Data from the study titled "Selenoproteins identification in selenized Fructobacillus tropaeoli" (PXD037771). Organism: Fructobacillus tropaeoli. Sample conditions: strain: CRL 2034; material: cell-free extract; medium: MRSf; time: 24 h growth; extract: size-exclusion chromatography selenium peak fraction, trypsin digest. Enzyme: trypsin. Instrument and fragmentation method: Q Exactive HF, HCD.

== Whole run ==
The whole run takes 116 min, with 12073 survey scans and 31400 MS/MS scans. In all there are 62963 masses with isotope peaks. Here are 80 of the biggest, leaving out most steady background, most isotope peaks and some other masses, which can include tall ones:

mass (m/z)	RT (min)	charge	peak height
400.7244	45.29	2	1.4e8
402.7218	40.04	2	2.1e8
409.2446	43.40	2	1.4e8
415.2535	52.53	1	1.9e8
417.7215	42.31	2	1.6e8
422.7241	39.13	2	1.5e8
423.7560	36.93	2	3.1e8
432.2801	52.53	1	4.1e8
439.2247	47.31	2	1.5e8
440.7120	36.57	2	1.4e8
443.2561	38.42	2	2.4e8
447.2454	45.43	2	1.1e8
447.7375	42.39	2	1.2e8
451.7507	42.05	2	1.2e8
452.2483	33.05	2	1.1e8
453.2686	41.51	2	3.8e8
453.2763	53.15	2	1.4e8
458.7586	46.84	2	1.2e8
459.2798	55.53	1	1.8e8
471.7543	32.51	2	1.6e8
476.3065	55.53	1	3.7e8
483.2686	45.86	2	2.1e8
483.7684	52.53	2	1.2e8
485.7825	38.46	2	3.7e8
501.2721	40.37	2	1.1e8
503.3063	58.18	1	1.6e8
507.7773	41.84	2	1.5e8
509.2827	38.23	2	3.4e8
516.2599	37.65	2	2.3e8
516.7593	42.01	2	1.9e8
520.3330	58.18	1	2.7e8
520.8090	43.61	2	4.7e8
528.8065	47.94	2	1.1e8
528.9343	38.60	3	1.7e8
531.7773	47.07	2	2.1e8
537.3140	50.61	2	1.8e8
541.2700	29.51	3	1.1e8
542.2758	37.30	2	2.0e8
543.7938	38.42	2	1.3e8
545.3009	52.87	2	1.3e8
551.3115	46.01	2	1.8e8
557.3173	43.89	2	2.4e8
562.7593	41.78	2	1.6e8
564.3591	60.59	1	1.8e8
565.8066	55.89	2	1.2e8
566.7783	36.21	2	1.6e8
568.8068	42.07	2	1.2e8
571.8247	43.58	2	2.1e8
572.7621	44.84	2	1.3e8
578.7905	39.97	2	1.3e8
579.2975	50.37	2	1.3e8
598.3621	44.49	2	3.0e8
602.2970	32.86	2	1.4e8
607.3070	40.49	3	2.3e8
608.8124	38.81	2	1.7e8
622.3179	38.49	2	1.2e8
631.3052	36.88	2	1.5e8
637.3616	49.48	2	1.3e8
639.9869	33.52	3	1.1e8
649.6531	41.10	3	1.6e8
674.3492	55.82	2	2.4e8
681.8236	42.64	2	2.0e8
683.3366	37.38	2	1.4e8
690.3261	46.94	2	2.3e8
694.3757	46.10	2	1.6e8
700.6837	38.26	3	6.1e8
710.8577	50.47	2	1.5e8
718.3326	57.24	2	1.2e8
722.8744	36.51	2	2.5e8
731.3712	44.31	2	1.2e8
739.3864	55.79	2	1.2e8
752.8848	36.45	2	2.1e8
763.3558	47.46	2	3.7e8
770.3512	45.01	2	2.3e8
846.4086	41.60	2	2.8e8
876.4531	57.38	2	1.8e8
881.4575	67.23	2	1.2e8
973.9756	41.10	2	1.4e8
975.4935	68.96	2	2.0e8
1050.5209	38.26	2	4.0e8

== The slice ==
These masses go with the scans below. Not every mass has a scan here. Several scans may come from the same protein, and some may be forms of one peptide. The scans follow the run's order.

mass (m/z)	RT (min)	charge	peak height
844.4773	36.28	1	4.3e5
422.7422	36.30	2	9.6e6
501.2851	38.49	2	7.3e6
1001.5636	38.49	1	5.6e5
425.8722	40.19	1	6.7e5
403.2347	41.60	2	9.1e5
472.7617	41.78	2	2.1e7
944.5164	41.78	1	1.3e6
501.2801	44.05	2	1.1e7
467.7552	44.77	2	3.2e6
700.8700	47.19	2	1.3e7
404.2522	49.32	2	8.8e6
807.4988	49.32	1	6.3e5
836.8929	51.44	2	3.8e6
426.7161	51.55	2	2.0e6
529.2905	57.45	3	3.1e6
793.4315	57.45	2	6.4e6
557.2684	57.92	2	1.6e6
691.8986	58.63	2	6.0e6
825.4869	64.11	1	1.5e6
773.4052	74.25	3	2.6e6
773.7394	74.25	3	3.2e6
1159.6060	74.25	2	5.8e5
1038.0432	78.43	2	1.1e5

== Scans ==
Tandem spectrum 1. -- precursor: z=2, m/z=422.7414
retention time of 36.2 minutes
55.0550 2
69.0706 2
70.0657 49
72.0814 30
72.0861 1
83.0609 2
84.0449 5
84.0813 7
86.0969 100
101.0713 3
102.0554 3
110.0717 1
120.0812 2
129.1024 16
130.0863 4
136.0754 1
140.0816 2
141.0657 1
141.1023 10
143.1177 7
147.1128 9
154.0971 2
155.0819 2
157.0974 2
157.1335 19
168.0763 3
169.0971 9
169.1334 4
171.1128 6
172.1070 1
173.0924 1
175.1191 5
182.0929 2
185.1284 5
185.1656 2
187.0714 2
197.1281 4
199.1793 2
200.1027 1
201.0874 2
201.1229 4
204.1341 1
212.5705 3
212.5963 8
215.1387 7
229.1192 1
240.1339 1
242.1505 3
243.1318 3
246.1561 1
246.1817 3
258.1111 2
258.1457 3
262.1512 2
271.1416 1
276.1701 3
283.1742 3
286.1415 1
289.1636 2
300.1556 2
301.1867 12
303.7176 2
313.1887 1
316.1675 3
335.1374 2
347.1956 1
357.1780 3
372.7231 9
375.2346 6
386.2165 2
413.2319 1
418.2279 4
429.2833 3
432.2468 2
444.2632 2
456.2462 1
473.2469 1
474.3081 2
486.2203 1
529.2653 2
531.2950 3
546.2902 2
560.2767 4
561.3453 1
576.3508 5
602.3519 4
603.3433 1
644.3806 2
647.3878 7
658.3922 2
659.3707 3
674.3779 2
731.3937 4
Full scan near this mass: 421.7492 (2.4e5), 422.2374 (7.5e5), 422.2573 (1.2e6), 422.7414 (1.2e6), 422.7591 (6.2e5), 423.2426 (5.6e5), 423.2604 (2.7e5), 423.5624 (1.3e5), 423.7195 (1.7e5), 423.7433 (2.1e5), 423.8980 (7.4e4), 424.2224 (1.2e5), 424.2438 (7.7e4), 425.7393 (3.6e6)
Interpretation: LGAEVVEK [0.90]
From: Glycine--tRNA ligase beta subunit (glyS, A0A3F3GXN6)
Annotation:
147.1128: y1 +K
674.3779: y6
731.3937: y7 +G
171.1128: b2 +LG
242.1505: b3 +A
129.1024: y1-18
130.0863: y1-17
258.1457: y2-18
143.1177: a2
258.1111: int(GAE)
300.1556: int(AEV)
357.1780: int(GAEV)
72.0814: imm. V
84.0449: imm. E-18
84.0813: imm. K-17
86.0969: imm. L/I
102.0554: imm. E
Apparently also in the isolation window: VPAFKPGK (2+), giving b2 197.1281, y2 204.1341, y3 301.1867, y4 429.2833, y5 576.3508, y6 647.3878

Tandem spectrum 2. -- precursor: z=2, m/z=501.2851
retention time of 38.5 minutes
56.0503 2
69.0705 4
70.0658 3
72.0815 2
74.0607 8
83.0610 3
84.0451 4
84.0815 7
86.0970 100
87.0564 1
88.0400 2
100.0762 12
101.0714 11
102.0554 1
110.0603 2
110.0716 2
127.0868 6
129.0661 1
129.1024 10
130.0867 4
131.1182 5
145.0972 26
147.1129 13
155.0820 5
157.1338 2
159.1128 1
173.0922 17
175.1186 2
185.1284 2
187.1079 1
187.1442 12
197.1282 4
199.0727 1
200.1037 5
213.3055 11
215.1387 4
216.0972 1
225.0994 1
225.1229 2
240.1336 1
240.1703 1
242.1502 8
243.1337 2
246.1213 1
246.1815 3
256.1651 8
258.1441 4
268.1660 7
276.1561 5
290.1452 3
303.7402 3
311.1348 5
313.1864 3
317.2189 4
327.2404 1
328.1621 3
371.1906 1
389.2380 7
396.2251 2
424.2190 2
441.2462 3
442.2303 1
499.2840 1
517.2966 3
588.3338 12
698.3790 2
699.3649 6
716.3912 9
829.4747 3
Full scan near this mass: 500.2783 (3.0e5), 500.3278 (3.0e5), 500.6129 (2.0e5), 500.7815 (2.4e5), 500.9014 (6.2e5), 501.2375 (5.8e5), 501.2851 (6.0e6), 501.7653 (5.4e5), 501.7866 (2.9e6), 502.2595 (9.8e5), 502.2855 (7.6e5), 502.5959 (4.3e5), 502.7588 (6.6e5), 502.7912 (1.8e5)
Interpretation: ATIQAQLEK [0.99]
From: Glycine--tRNA ligase beta subunit (glyS, A0A3F3GXN6)
Annotation:
147.1129: y1 +K
276.1561: y2 +E
389.2380: y3 +L
517.2966: y4 +Q
588.3338: y5 +A
716.3912: y6 +Q
829.4747: y7 +I
173.0922: b2 +AT
129.1024: y1-18
130.0867: y1-17
258.1441: y2-18
499.2840: y4-18
698.3790: y6-18
699.3649: y6-17
155.0820: b2-18
268.1660: b3-18
396.2251: b4-18
145.0972: a2
187.1442: int(TI-28)
197.1282: int(TI-18)
200.1037: int(QA)
215.1387: int(TI)
225.1229: int(LE-18)
242.1502: int(IQ)
243.1337: int(LE)
313.1864: int(IQA)
328.1621: int(QAQ)
371.1906: int(QLE)
441.2462: int(IQAQ)
442.2303: int(AQLE)
74.0607: imm. T
84.0451: imm. E-18
84.0815: imm. K-17
86.0970: imm. L/I
101.0714: imm. Q
102.0554: imm. E

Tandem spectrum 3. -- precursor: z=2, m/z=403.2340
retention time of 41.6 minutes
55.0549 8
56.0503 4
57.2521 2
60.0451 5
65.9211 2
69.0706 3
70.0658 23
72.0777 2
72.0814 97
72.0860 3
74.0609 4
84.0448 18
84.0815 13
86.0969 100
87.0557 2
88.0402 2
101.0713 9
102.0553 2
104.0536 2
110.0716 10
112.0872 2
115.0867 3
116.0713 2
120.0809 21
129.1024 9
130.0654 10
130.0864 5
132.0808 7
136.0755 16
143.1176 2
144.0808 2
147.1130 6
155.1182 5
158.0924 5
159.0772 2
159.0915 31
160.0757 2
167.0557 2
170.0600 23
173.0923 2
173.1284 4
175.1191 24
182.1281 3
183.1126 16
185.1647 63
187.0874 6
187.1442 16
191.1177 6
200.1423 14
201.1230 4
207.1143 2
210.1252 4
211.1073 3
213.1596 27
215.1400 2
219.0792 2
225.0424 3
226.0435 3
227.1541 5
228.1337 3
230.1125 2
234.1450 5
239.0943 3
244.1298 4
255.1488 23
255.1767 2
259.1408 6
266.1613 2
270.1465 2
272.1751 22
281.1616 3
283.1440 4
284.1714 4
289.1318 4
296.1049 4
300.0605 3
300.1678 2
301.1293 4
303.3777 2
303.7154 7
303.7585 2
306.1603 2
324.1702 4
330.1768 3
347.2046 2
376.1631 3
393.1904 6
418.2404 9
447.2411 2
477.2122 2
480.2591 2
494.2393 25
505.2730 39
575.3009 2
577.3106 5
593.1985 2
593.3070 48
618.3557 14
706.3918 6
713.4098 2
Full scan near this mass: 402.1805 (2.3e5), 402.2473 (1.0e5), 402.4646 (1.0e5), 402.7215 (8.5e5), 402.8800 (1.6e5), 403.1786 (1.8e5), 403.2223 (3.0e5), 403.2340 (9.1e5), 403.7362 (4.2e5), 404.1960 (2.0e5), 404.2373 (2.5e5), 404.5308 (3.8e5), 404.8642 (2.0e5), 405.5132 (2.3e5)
Interpretation: VLVTSMR [0.99]
From: Glycine--tRNA ligase beta subunit (glyS, A0A3F3GXN6)
Annotation:
175.1191: y1 +R
306.1603: y2 +M
393.1904: y3 +S
494.2393: y4 +T
593.3070: y5 +V
706.3918: y6 +L
213.1596: b2 +VL
158.0924: y1-17
289.1318: y2-17
376.1631: y3-17
477.2122: y4-17
575.3009: y5-18
185.1647: a2
173.1284: int(VT-28)
183.1126: int(VT-18)
201.1230: int(VT)
219.0792: int(SM)
60.0451: imm. S
72.0814: imm. V
74.0609: imm. T
86.0969: imm. L/I
104.0536: imm. M
112.0872: imm. R-17

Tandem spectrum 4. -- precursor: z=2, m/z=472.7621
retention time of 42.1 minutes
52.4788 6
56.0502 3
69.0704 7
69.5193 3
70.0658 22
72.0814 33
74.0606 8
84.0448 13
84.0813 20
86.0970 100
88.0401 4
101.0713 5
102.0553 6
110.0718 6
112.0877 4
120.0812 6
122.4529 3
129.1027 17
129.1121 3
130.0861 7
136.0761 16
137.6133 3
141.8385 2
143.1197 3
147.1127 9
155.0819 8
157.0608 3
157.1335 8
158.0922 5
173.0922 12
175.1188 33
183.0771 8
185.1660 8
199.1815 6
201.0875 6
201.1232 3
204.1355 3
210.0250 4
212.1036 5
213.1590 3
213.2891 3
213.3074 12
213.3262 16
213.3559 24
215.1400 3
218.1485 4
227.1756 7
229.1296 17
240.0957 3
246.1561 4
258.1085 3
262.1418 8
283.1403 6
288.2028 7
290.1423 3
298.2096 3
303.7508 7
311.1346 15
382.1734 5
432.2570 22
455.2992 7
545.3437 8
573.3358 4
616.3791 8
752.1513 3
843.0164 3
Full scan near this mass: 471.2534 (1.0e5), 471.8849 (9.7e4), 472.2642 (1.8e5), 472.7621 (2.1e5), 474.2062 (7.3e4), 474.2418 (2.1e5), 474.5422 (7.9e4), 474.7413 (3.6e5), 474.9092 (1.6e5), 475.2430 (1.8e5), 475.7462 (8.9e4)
Interpretation: EAGAALGLSR [0.98]
From: Phosphate transport system permease protein PstA (R53137_KAKDMLNK_00404, A0ABM9MQM1)
Annotation:
175.1188: y1 +R
432.2570: y4 +GLS
545.3437: y5 +L
616.3791: y6 +A
201.0875: b2 +EA
258.1085: b3 +G
158.0922: y1-17
183.0771: b2-18
240.0957: b3-18
311.1346: b4-18
382.1734: b5-18
102.0553: a1
173.0922: a2
84.0448: imm. E-18
86.0970: imm. L/I
112.0877: imm. R-17
129.1121: imm. R

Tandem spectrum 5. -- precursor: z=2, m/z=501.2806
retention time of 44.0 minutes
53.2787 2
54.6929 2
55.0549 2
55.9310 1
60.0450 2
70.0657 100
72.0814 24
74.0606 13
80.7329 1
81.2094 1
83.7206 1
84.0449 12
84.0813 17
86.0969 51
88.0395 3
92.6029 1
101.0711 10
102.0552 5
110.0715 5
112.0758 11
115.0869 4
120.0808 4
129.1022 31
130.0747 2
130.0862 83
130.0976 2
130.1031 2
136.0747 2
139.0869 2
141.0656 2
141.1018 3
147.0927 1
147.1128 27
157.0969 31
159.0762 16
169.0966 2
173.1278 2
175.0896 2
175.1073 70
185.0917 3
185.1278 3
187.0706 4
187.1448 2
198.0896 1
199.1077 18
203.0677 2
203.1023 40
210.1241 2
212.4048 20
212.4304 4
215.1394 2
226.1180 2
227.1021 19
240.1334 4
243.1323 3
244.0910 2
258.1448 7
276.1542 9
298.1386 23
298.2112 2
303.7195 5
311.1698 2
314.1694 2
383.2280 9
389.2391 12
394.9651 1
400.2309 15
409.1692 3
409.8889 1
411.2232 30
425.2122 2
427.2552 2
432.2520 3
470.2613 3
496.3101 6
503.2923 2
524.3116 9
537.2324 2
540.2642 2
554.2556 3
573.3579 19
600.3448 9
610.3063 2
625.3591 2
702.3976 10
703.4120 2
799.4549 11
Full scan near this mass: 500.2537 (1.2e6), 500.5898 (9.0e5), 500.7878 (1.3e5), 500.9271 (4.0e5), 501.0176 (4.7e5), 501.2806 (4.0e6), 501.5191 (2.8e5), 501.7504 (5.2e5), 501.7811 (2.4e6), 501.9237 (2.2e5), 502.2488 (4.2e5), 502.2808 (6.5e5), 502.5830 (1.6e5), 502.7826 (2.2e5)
Interpretation: TTPEALIEK [0.99]
From: Glycine--tRNA ligase beta subunit (glyS, A0A3F3GXN6)
Annotation:
147.1128: y1 +K
276.1542: y2 +E
389.2391: y3 +I
573.3579: y5 +AL
702.3976: y6 +E
799.4549: y7 +P
400.2309: y7(2+)
203.1023: b2 +TT
129.1022: y1-18
130.0862: y1-17
258.1448: y2-18
185.0917: b2-18
74.0606: a1
175.1073: a2
185.1278: int(AL)
199.1077: int(TP)
215.1394: int(IE-28)
227.1021: int(PE)
243.1323: int(IE)
298.1386: int(PEA)
298.2112: int(ALI)
314.1694: int(EAL)
411.2232: int(PEAL)
427.2552: int(EALI)
70.0657: imm. P
84.0449: imm. E-18
84.0813: imm. K-17
86.0969: imm. L/I
102.0552: imm. E

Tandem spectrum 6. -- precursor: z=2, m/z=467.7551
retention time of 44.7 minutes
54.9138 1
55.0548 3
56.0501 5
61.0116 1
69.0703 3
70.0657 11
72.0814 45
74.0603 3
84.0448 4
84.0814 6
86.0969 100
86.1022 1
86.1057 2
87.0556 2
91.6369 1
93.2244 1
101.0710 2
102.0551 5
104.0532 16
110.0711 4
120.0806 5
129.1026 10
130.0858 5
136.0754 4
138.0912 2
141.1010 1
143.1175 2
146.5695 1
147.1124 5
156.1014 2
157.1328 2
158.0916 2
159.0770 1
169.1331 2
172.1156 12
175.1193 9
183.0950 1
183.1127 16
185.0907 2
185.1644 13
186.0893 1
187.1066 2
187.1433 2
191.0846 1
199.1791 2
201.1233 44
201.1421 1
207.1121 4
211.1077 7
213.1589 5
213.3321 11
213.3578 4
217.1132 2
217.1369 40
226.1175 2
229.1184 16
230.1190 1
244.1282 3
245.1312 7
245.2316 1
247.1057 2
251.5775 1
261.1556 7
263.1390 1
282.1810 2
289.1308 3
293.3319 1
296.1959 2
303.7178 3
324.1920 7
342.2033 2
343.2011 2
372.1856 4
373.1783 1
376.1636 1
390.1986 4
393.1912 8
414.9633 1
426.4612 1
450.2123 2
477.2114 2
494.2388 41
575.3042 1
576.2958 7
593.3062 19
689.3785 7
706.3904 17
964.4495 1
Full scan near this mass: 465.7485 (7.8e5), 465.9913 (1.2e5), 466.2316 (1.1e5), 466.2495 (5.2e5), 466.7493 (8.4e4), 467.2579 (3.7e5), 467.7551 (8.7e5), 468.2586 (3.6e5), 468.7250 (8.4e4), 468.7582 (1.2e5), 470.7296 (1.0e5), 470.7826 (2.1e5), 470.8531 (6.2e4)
Relative to scan 3, this peptide measures about 129.04 Da heavier. The peaks in common include scan 3's y1, y3, y4, y5 and y6. Moved by the same mass: that scan's b2 to 342.2033 (b3 here).
Interpretation: EVLVTSMR [0.99]
From: Glycine--tRNA ligase beta subunit (glyS, A0A3F3GXN6)
Annotation:
175.1193: y1 +R
393.1912: y3 +SM
494.2388: y4 +T
593.3062: y5 +V
706.3904: y6 +L
229.1184: b2 +EV
342.2033: b3 +L
158.0916: y1-17
289.1308: y2-17
376.1636: y3-17
477.2114: y4-17
211.1077: b2-18
324.1920: b3-18
102.0551: a1
201.1233: a2
185.1644: int(VL-28)
213.1589: int(VL)
72.0814: imm. V
74.0603: imm. T
84.0448: imm. E-18
86.0969: imm. L/I
104.0532: imm. M
230.1190: b2+i

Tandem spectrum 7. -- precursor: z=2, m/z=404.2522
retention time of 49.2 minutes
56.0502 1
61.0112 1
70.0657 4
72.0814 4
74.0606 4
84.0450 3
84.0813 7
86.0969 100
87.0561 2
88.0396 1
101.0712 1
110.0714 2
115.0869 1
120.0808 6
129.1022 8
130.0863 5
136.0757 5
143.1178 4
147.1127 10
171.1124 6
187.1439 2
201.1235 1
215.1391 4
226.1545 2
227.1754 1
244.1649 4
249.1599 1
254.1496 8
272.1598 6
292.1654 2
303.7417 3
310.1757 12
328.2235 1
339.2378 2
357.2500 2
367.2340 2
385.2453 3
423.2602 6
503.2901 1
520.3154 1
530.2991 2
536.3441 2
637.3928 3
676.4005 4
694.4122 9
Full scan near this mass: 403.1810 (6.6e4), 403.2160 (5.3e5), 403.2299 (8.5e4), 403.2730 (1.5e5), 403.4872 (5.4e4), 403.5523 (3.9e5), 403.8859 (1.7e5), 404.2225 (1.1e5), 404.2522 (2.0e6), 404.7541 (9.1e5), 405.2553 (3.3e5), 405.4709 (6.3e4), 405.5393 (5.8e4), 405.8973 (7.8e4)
Interpretation: LGTLLYK [0.99]
From: Phosphate transport system permease protein PstA (R53137_KAKDMLNK_00404, A0ABM9MQM1)
Annotation:
147.1127: y1 +K
310.1757: y2 +Y
423.2602: y3 +L
536.3441: y4 +L
637.3928: y5 +T
694.4122: y6 +G
171.1124: b2 +LG
272.1598: b3 +T
385.2453: b4 +L
129.1022: y1-18
130.0863: y1-17
292.1654: y2-18
676.4005: y6-18
254.1496: b3-18
367.2340: b4-18
143.1178: a2
244.1649: a3
357.2500: a4
187.1439: int(TL-28)
215.1391: int(TL)
227.1754: int(LL)
328.2235: int(TLL)
74.0606: imm. T
84.0813: imm. K-17
86.0969: imm. L/I
136.0757: imm. Y

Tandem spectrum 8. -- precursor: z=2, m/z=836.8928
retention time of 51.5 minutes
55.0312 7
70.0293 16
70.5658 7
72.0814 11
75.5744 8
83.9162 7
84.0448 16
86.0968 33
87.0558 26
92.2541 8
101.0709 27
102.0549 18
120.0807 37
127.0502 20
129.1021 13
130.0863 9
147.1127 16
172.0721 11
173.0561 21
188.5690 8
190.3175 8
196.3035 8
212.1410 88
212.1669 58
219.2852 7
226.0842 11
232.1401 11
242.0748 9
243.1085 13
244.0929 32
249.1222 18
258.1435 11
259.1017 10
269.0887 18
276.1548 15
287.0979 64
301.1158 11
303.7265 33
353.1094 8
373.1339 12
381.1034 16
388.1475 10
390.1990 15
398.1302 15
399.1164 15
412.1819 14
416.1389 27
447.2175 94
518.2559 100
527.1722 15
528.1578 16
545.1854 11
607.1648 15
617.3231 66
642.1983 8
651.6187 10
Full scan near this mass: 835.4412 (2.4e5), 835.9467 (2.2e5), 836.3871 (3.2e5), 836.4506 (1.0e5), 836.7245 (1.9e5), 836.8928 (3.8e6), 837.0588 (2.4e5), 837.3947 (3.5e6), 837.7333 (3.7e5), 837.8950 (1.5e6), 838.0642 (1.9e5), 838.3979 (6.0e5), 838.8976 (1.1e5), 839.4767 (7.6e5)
Interpretation: N[Deamidated]GNEENLANVVAGNEK [0.75]; alternatively NGN[Deamidated]EENLANVVAGNEK [0.20]
The fragments leave the site open.
From: Glycine--tRNA ligase beta subunit (glyS, A0A3F3GXN6)
Annotation, taking the likeliest candidate:
147.1127: y1 +K
276.1548: y2 +E
390.1990: y3 +N
447.2175: y4 +G
518.2559: y5 +A
617.3231: y6 +V
173.0561: b2 +N[Deamidated]G
287.0979: b3 +N
416.1389: b4 +E
545.1854: b5 +E
129.1021: y1-18
130.0863: y1-17
258.1435: y2-18
269.0887: b3-18
398.1302: b4-18
399.1164: b4-17
527.1722: b5-18
528.1578: b5-17
642.1983: b6-17
259.1017: a3
388.1475: a4
172.0721: int(GN)
243.1085: int(AGN)
244.0929: int(NE)
301.1158: int(GNE)
373.1339: int(NEE)
72.0814: imm. V
84.0448: imm. E-18
86.0968: imm. L/I
87.0558: imm. N
102.0549: imm. E

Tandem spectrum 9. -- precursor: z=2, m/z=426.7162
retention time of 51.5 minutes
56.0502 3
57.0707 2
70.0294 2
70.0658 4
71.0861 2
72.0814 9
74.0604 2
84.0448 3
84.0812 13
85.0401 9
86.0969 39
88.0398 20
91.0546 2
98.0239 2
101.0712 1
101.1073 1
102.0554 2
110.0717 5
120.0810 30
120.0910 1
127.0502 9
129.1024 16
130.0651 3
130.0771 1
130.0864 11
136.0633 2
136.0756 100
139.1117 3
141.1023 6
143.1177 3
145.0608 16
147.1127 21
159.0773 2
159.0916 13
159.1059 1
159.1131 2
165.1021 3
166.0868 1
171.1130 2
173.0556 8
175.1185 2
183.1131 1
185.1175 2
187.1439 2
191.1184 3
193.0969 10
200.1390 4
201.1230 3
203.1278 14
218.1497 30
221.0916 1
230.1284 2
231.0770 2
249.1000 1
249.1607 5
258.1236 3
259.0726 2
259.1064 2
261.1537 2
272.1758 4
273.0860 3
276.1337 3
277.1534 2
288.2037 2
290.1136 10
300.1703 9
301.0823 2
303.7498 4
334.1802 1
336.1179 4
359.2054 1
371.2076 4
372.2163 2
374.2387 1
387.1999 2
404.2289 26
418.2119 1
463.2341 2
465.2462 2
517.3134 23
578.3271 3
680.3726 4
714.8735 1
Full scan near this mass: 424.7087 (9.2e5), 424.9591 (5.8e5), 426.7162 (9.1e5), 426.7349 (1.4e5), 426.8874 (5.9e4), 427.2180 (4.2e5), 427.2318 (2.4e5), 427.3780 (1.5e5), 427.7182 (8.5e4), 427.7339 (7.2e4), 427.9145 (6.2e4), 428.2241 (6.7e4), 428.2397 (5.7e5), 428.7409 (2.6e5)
Interpretation: DGYLWAK [0.99]
From: Glycine--tRNA ligase beta subunit (glyS, A0A3F3GXN6)
Annotation:
147.1127: y1 +K
218.1497: y2 +A
404.2289: y3 +W
517.3134: y4 +L
680.3726: y5 +Y
173.0556: b2 +DG
336.1179: b3 +Y
129.1024: y1-18
130.0864: y1-17
200.1390: y2-18
201.1230: y2-17
387.1999: y3-17
88.0398: a1
145.0608: a2
193.0969: int(GY-28)
221.0916: int(GY)
230.1284: int(WA-28)
249.1607: int(YL-28)
258.1236: int(WA)
272.1758: int(LW-28)
277.1534: int(YL)
300.1703: int(LW)
371.2076: int(LWA)
463.2341: int(YLW)
84.0812: imm. K-17
86.0969: imm. L/I
101.1073: imm. K
136.0756: imm. Y
159.0916: imm. W

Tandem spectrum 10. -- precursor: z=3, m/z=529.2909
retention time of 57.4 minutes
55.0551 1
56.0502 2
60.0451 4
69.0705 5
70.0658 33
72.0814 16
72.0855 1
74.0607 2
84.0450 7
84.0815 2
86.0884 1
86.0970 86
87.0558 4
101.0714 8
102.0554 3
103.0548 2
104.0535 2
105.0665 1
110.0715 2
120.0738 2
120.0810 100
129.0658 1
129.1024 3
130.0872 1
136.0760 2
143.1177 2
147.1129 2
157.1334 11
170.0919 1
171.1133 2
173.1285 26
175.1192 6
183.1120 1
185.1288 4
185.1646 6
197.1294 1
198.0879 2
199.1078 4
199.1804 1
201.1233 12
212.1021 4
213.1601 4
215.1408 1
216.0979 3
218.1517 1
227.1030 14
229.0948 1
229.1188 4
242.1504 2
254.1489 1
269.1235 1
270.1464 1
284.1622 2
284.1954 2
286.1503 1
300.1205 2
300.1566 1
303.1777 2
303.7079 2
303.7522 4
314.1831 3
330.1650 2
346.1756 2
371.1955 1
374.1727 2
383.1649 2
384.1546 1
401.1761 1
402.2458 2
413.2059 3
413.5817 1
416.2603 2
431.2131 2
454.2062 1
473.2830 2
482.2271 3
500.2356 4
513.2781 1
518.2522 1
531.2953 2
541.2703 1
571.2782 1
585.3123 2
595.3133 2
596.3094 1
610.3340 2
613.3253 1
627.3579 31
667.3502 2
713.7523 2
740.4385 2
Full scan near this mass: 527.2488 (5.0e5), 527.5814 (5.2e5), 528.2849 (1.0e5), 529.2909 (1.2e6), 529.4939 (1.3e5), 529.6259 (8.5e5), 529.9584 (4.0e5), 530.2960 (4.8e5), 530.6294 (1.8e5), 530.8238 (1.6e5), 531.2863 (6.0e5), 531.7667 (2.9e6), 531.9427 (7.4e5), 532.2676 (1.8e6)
Interpretation: SIETSLSQIPNLQR [0.99]
From: Phosphate transport system permease protein PstA (R53137_KAKDMLNK_00404, A0ABM9MQM1)
Annotation:
175.1192: y1 +R
303.1777: y2 +Q
416.2603: y3 +L
627.3579: y5 +PN
314.1831: y5(2+)
740.4385: y6 +I
201.1233: b2 +SI
330.1650: b3 +E
431.2131: b4 +T
518.2522: b5 +S
286.1503: y2-17
513.2781: y4-17
610.3340: y5-17
183.1120: b2-18
413.2059: b4-18
500.2356: b5-18
613.3253: b6-18
60.0451: a1
173.1285: a2
198.0879: int(SQ-18)
212.1021: int(PN)
216.0979: int(SQ)
242.1504: int(QI)
70.0658: imm. P
74.0607: imm. T
84.0450: imm. E-18
86.0970: imm. L/I
87.0558: imm. N
101.0714: imm. Q
102.0554: imm. E

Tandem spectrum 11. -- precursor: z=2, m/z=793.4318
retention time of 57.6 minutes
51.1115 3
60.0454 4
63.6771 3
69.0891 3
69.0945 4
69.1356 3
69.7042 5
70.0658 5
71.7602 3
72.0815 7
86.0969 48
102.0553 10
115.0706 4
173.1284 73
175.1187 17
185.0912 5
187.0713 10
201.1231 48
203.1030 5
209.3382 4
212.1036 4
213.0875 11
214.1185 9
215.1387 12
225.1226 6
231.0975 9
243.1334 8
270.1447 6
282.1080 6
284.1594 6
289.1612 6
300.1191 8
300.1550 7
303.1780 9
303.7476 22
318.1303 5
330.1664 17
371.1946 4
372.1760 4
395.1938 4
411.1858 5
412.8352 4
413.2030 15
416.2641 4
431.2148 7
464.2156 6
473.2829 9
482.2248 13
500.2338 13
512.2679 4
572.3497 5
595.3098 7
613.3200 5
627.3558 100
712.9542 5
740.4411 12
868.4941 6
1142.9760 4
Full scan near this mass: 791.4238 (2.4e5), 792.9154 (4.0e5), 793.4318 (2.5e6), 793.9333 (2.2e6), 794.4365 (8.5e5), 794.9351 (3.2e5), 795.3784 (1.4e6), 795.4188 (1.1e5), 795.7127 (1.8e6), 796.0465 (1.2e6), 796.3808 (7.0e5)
Same neutral mass as scan 10, in a different charge state and at about the same time. Recurring here: that scan's b2, b3, b4, y1, y2, y3, y5 and y6.
Interpretation: SIETSLSQIPNLQR [0.99]
From: Phosphate transport system permease protein PstA (R53137_KAKDMLNK_00404, A0ABM9MQM1)
Annotation:
175.1187: y1 +R
303.1780: y2 +Q
416.2641: y3 +L
627.3558: y5 +PN
740.4411: y6 +I
868.4941: y7 +Q
201.1231: b2 +SI
330.1664: b3 +E
431.2148: b4 +T
413.2030: b4-18
500.2338: b5-18
613.3200: b6-18
60.0454: a1
173.1284: a2
203.1030: int(ET-28)
212.1036: int(PN)
213.0875: int(ET-18)
215.1387: int(IE-28)
225.1226: int(IE-18)
231.0975: int(ET)
243.1334: int(IE)
300.1191: int(ETS-18)
318.1303: int(ETS)
70.0658: imm. P
86.0969: imm. L/I
102.0553: imm. E

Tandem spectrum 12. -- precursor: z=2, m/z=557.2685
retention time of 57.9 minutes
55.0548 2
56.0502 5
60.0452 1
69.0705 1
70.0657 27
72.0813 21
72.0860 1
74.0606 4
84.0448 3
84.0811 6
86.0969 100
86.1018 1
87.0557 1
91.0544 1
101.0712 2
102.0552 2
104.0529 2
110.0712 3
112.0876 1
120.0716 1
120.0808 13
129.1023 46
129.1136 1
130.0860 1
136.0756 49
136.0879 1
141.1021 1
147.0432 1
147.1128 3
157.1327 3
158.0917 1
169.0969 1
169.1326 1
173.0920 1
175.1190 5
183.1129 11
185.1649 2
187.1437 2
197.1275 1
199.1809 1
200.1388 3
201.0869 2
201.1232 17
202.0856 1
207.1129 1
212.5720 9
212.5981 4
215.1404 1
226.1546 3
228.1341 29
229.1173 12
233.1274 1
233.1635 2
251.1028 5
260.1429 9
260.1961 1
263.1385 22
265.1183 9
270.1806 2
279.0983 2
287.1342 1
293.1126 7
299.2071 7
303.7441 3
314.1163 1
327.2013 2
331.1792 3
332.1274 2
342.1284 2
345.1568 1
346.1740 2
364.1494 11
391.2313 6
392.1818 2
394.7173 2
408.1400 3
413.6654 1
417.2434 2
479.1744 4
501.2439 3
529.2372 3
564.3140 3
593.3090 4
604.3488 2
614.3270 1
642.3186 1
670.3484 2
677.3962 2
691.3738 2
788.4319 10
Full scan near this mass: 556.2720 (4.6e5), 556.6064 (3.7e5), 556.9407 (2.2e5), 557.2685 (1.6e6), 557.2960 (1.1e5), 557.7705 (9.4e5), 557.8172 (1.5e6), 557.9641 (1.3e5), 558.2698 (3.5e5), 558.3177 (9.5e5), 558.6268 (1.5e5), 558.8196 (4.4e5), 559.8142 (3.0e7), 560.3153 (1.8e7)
Interpretation: LDYEAMKPF [0.35]
From: Glycine--tRNA ligase beta subunit (glyS, A0A3F3GXN6), if the peptide is right
Annotation:
263.1385: y2 +PF
391.2313: y3 +K
593.3090: y5 +AM
229.1173: b2 +LD
392.1818: b3 +Y
201.1232: a2
173.0920: int(EA-28)
201.0869: int(EA)
226.1546: int(KP)
251.1028: int(DY-28)
260.1429: int(MK)
265.1183: int(YE-28)
279.0983: int(DY)
293.1126: int(YE)
314.1163: int(EAM-18)
331.1792: int(AMK)
332.1274: int(EAM)
364.1494: int(YEA)
408.1400: int(DYE)
479.1744: int(DYEA)
70.0657: imm. P
84.0448: imm. E-18
84.0811: imm. K-17
86.0969: imm. L/I
102.0552: imm. E
104.0529: imm. M
120.0808: imm. F
136.0756: imm. Y

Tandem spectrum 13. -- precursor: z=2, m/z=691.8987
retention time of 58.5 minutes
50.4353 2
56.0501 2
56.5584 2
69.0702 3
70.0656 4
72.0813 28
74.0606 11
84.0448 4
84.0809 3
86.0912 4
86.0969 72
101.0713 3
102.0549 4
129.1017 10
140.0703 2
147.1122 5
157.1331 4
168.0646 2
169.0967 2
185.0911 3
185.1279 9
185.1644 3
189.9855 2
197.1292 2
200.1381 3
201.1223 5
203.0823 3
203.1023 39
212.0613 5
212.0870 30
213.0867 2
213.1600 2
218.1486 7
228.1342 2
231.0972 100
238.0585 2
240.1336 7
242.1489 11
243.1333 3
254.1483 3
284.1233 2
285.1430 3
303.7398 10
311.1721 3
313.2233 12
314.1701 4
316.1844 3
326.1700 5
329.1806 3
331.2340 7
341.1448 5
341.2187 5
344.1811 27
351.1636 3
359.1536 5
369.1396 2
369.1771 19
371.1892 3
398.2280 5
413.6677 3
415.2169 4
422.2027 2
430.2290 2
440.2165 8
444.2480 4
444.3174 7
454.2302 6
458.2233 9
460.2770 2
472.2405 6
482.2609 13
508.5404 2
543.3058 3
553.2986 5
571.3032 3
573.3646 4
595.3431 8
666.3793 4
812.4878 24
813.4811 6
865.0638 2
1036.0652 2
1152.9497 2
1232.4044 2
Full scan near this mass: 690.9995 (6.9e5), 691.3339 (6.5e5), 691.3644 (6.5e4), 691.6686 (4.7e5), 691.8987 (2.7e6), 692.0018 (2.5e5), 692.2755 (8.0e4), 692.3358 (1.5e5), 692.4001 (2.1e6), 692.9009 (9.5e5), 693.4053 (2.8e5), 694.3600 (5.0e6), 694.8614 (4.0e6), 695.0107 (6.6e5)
Interpretation: TEIAGVPAAEILAK [0.99]
From: Glycine--tRNA ligase beta subunit (glyS, A0A3F3GXN6)
Annotation:
147.1122: y1 +K
218.1486: y2 +A
331.2340: y3 +L
444.3174: y4 +I
573.3646: y5 +E
812.4878: y8 +PAA
231.0972: b2 +TE
344.1811: b3 +I
415.2169: b4 +A
472.2405: b5 +G
571.3032: b6 +V
129.1017: y1-18
200.1381: y2-18
201.1223: y2-17
313.2233: y3-18
398.2280: y8-17(2+)
213.0867: b2-18
326.1700: b3-18
454.2302: b5-18
553.2986: b6-18
74.0606: a1
203.1023: a2
316.1844: a3
444.2480: a5
157.1331: int(IA-28)
169.0967: int(PA)
185.1279: int(IA)
197.1292: int(VP)
228.1342: int(AGV)
240.1336: int(PAA)
242.1489: int(IAG)
243.1333: int(EI)
254.1483: int(GVP)
314.1701: int(EIA)
341.2187: int(IAGV)
369.1771: int(PAAE)
371.1892: int(EIAG)
482.2609: int(PAAEI)
595.3431: int(PAAEIL)
70.0656: imm. P
72.0813: imm. V
84.0448: imm. E-18
84.0809: imm. K-17
86.0969: imm. L/I
102.0549: imm. E

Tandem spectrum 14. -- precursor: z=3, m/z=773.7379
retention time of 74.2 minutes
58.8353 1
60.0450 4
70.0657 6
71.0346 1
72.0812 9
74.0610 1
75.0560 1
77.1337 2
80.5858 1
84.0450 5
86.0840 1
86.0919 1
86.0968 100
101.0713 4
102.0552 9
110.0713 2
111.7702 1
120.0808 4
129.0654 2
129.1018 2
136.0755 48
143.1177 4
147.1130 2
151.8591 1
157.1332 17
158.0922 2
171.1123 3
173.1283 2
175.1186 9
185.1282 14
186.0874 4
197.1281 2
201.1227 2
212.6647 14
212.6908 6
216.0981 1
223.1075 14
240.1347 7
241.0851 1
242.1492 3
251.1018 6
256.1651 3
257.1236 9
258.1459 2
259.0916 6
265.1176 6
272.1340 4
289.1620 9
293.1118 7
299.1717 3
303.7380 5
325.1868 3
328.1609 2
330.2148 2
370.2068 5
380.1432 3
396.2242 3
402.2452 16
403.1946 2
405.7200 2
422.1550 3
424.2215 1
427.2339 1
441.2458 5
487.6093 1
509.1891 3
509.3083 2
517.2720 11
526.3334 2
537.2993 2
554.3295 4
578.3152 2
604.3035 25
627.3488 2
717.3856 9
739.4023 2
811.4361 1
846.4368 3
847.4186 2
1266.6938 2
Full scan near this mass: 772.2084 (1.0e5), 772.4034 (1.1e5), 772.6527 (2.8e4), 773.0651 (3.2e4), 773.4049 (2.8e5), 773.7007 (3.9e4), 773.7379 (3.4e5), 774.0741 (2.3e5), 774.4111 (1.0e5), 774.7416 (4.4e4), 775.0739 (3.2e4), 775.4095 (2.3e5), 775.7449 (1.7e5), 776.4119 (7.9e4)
Interpretation: ALAGQLGQALGLSYEELSDLNR with an M+1 precursor [0.99]
From: a variant or close relative of Glycine--tRNA ligase beta subunit (glyS, A0A3F3GXN6)
Annotation:
175.1186: y1 +R
289.1620: y2 +N
402.2452: y3 +L
517.2720: y4 +D
604.3035: y5 +S
717.3856: y6 +L
846.4368: y7 +E
185.1282: b2 +AL
256.1651: b3 +A
441.2458: b5 +GQ
554.3295: b6 +L
739.4023: b8 +GQ
158.0922: y1-17
272.1340: y2-17
424.2215: b5-17
537.2993: b6-17
157.1332: a2
526.3334: a6
129.0654: int(AG)
143.1177: int(LG-28)
171.1123: int(LG)
173.1283: int(LS-28)
186.0874: int(GQ)
201.1227: int(LS)
223.1075: int(SY-28)
240.1347: int(GLS-18)
242.1492: int(QL)
251.1018: int(SY)
257.1236: int(AGQ)
258.1459: int(GLS)
259.0916: int(EE)
265.1176: int(YE-28)
293.1118: int(YE)
299.1717: int(GQL)
370.2068: int(LAGQ)
380.1432: int(SYE)
422.1550: int(YEE)
509.1891: int(SYEE)
60.0450: imm. S
84.0450: imm. E-18
86.0968: imm. L/I
101.0713: imm. Q
102.0552: imm. E
136.0755: imm. Y

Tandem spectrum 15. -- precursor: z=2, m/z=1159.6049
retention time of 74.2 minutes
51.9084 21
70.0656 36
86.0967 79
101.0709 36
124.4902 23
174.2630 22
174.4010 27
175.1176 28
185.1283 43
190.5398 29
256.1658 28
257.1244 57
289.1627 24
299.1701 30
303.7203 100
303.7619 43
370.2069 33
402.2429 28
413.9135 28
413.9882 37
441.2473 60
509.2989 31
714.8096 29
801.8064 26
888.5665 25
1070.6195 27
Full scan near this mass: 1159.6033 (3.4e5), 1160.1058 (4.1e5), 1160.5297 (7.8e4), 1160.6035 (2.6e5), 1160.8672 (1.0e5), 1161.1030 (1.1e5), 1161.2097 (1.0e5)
Interpretation: ALAGQLGQALGLSYEELSDLNR [0.90]
From: a variant or close relative of Glycine--tRNA ligase beta subunit (glyS, A0A3F3GXN6)
Annotation:
175.1176: y1 +R
289.1627: y2 +N
402.2429: y3 +L
185.1283: b2 +AL
256.1658: b3 +A
441.2473: b5 +GQ
257.1244: int(AGQ)
299.1701: int(GQL)
370.2069: int(LAGQ)
86.0967: imm. L/I
101.0709: imm. Q

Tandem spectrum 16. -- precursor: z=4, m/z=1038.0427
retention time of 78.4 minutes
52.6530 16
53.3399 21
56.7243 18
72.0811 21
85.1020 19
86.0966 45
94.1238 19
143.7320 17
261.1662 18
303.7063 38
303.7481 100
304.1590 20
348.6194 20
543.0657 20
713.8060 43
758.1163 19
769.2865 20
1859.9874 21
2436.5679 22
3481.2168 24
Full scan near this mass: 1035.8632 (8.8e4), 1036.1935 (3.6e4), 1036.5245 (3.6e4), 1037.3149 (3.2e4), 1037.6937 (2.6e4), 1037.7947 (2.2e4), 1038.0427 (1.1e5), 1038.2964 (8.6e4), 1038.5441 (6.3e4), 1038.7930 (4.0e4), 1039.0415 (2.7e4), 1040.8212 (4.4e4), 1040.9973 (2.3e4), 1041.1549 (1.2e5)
Interpretation: no reliable match

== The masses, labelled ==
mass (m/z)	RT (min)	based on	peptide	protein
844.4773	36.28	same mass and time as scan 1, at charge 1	LGAEVVEK	glyS
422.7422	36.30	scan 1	LGAEVVEK	glyS
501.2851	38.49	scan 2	ATIQAQLEK	glyS
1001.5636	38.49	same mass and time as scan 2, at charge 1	ATIQAQLEK	glyS
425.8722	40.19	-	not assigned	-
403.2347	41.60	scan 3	VLVTSMR	glyS
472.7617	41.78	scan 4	EAGAALGLSR	Phosphate transport system permease protein PstA (A0ABM9MQM1)
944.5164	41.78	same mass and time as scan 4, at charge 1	EAGAALGLSR	Phosphate transport system permease protein PstA (A0ABM9MQM1)
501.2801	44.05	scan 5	TTPEALIEK	glyS
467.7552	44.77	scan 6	EVLVTSMR	glyS
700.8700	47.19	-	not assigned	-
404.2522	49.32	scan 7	LGTLLYK	Phosphate transport system permease protein PstA (A0ABM9MQM1)
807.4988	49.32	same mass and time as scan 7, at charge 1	LGTLLYK	Phosphate transport system permease protein PstA (A0ABM9MQM1)
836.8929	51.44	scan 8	N[Deamidated]GNEENLANVVAGNEK (site uncertain)	glyS
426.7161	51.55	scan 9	DGYLWAK	glyS
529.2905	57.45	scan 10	SIETSLSQIPNLQR	Phosphate transport system permease protein PstA (A0ABM9MQM1)
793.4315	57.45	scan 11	SIETSLSQIPNLQR	Phosphate transport system permease protein PstA (A0ABM9MQM1)
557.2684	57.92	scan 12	LDYEAMKPF (only a guess)	glyS, if the peptide is right
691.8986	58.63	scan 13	TEIAGVPAAEILAK	glyS
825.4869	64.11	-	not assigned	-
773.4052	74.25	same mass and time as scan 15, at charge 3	ALAGQLGQALGLSYEELSDLNR	a variant or close relative of glyS
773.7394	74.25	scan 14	ALAGQLGQALGLSYEELSDLNR with an M+1 precursor	a variant or close relative of glyS
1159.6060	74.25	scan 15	ALAGQLGQALGLSYEELSDLNR	a variant or close relative of glyS
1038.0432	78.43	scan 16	not assigned	-

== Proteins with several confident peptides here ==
- Scans 1, 2, 3, 5, 6, 8, 9, 13, 14 and 15: 9 peptides of Glycine--tRNA ligase beta subunit (glyS, A0A3F3GXN6) or of its close relatives. Scan 12 may belong here too.
- Scans 4, 7, 10 and 11: 3 peptides of Phosphate transport system permease protein PstA (R53137_KAKDMLNK_00404, A0ABM9MQM1). These scans cover residues 151-174 and 283-289 of its 294 residues.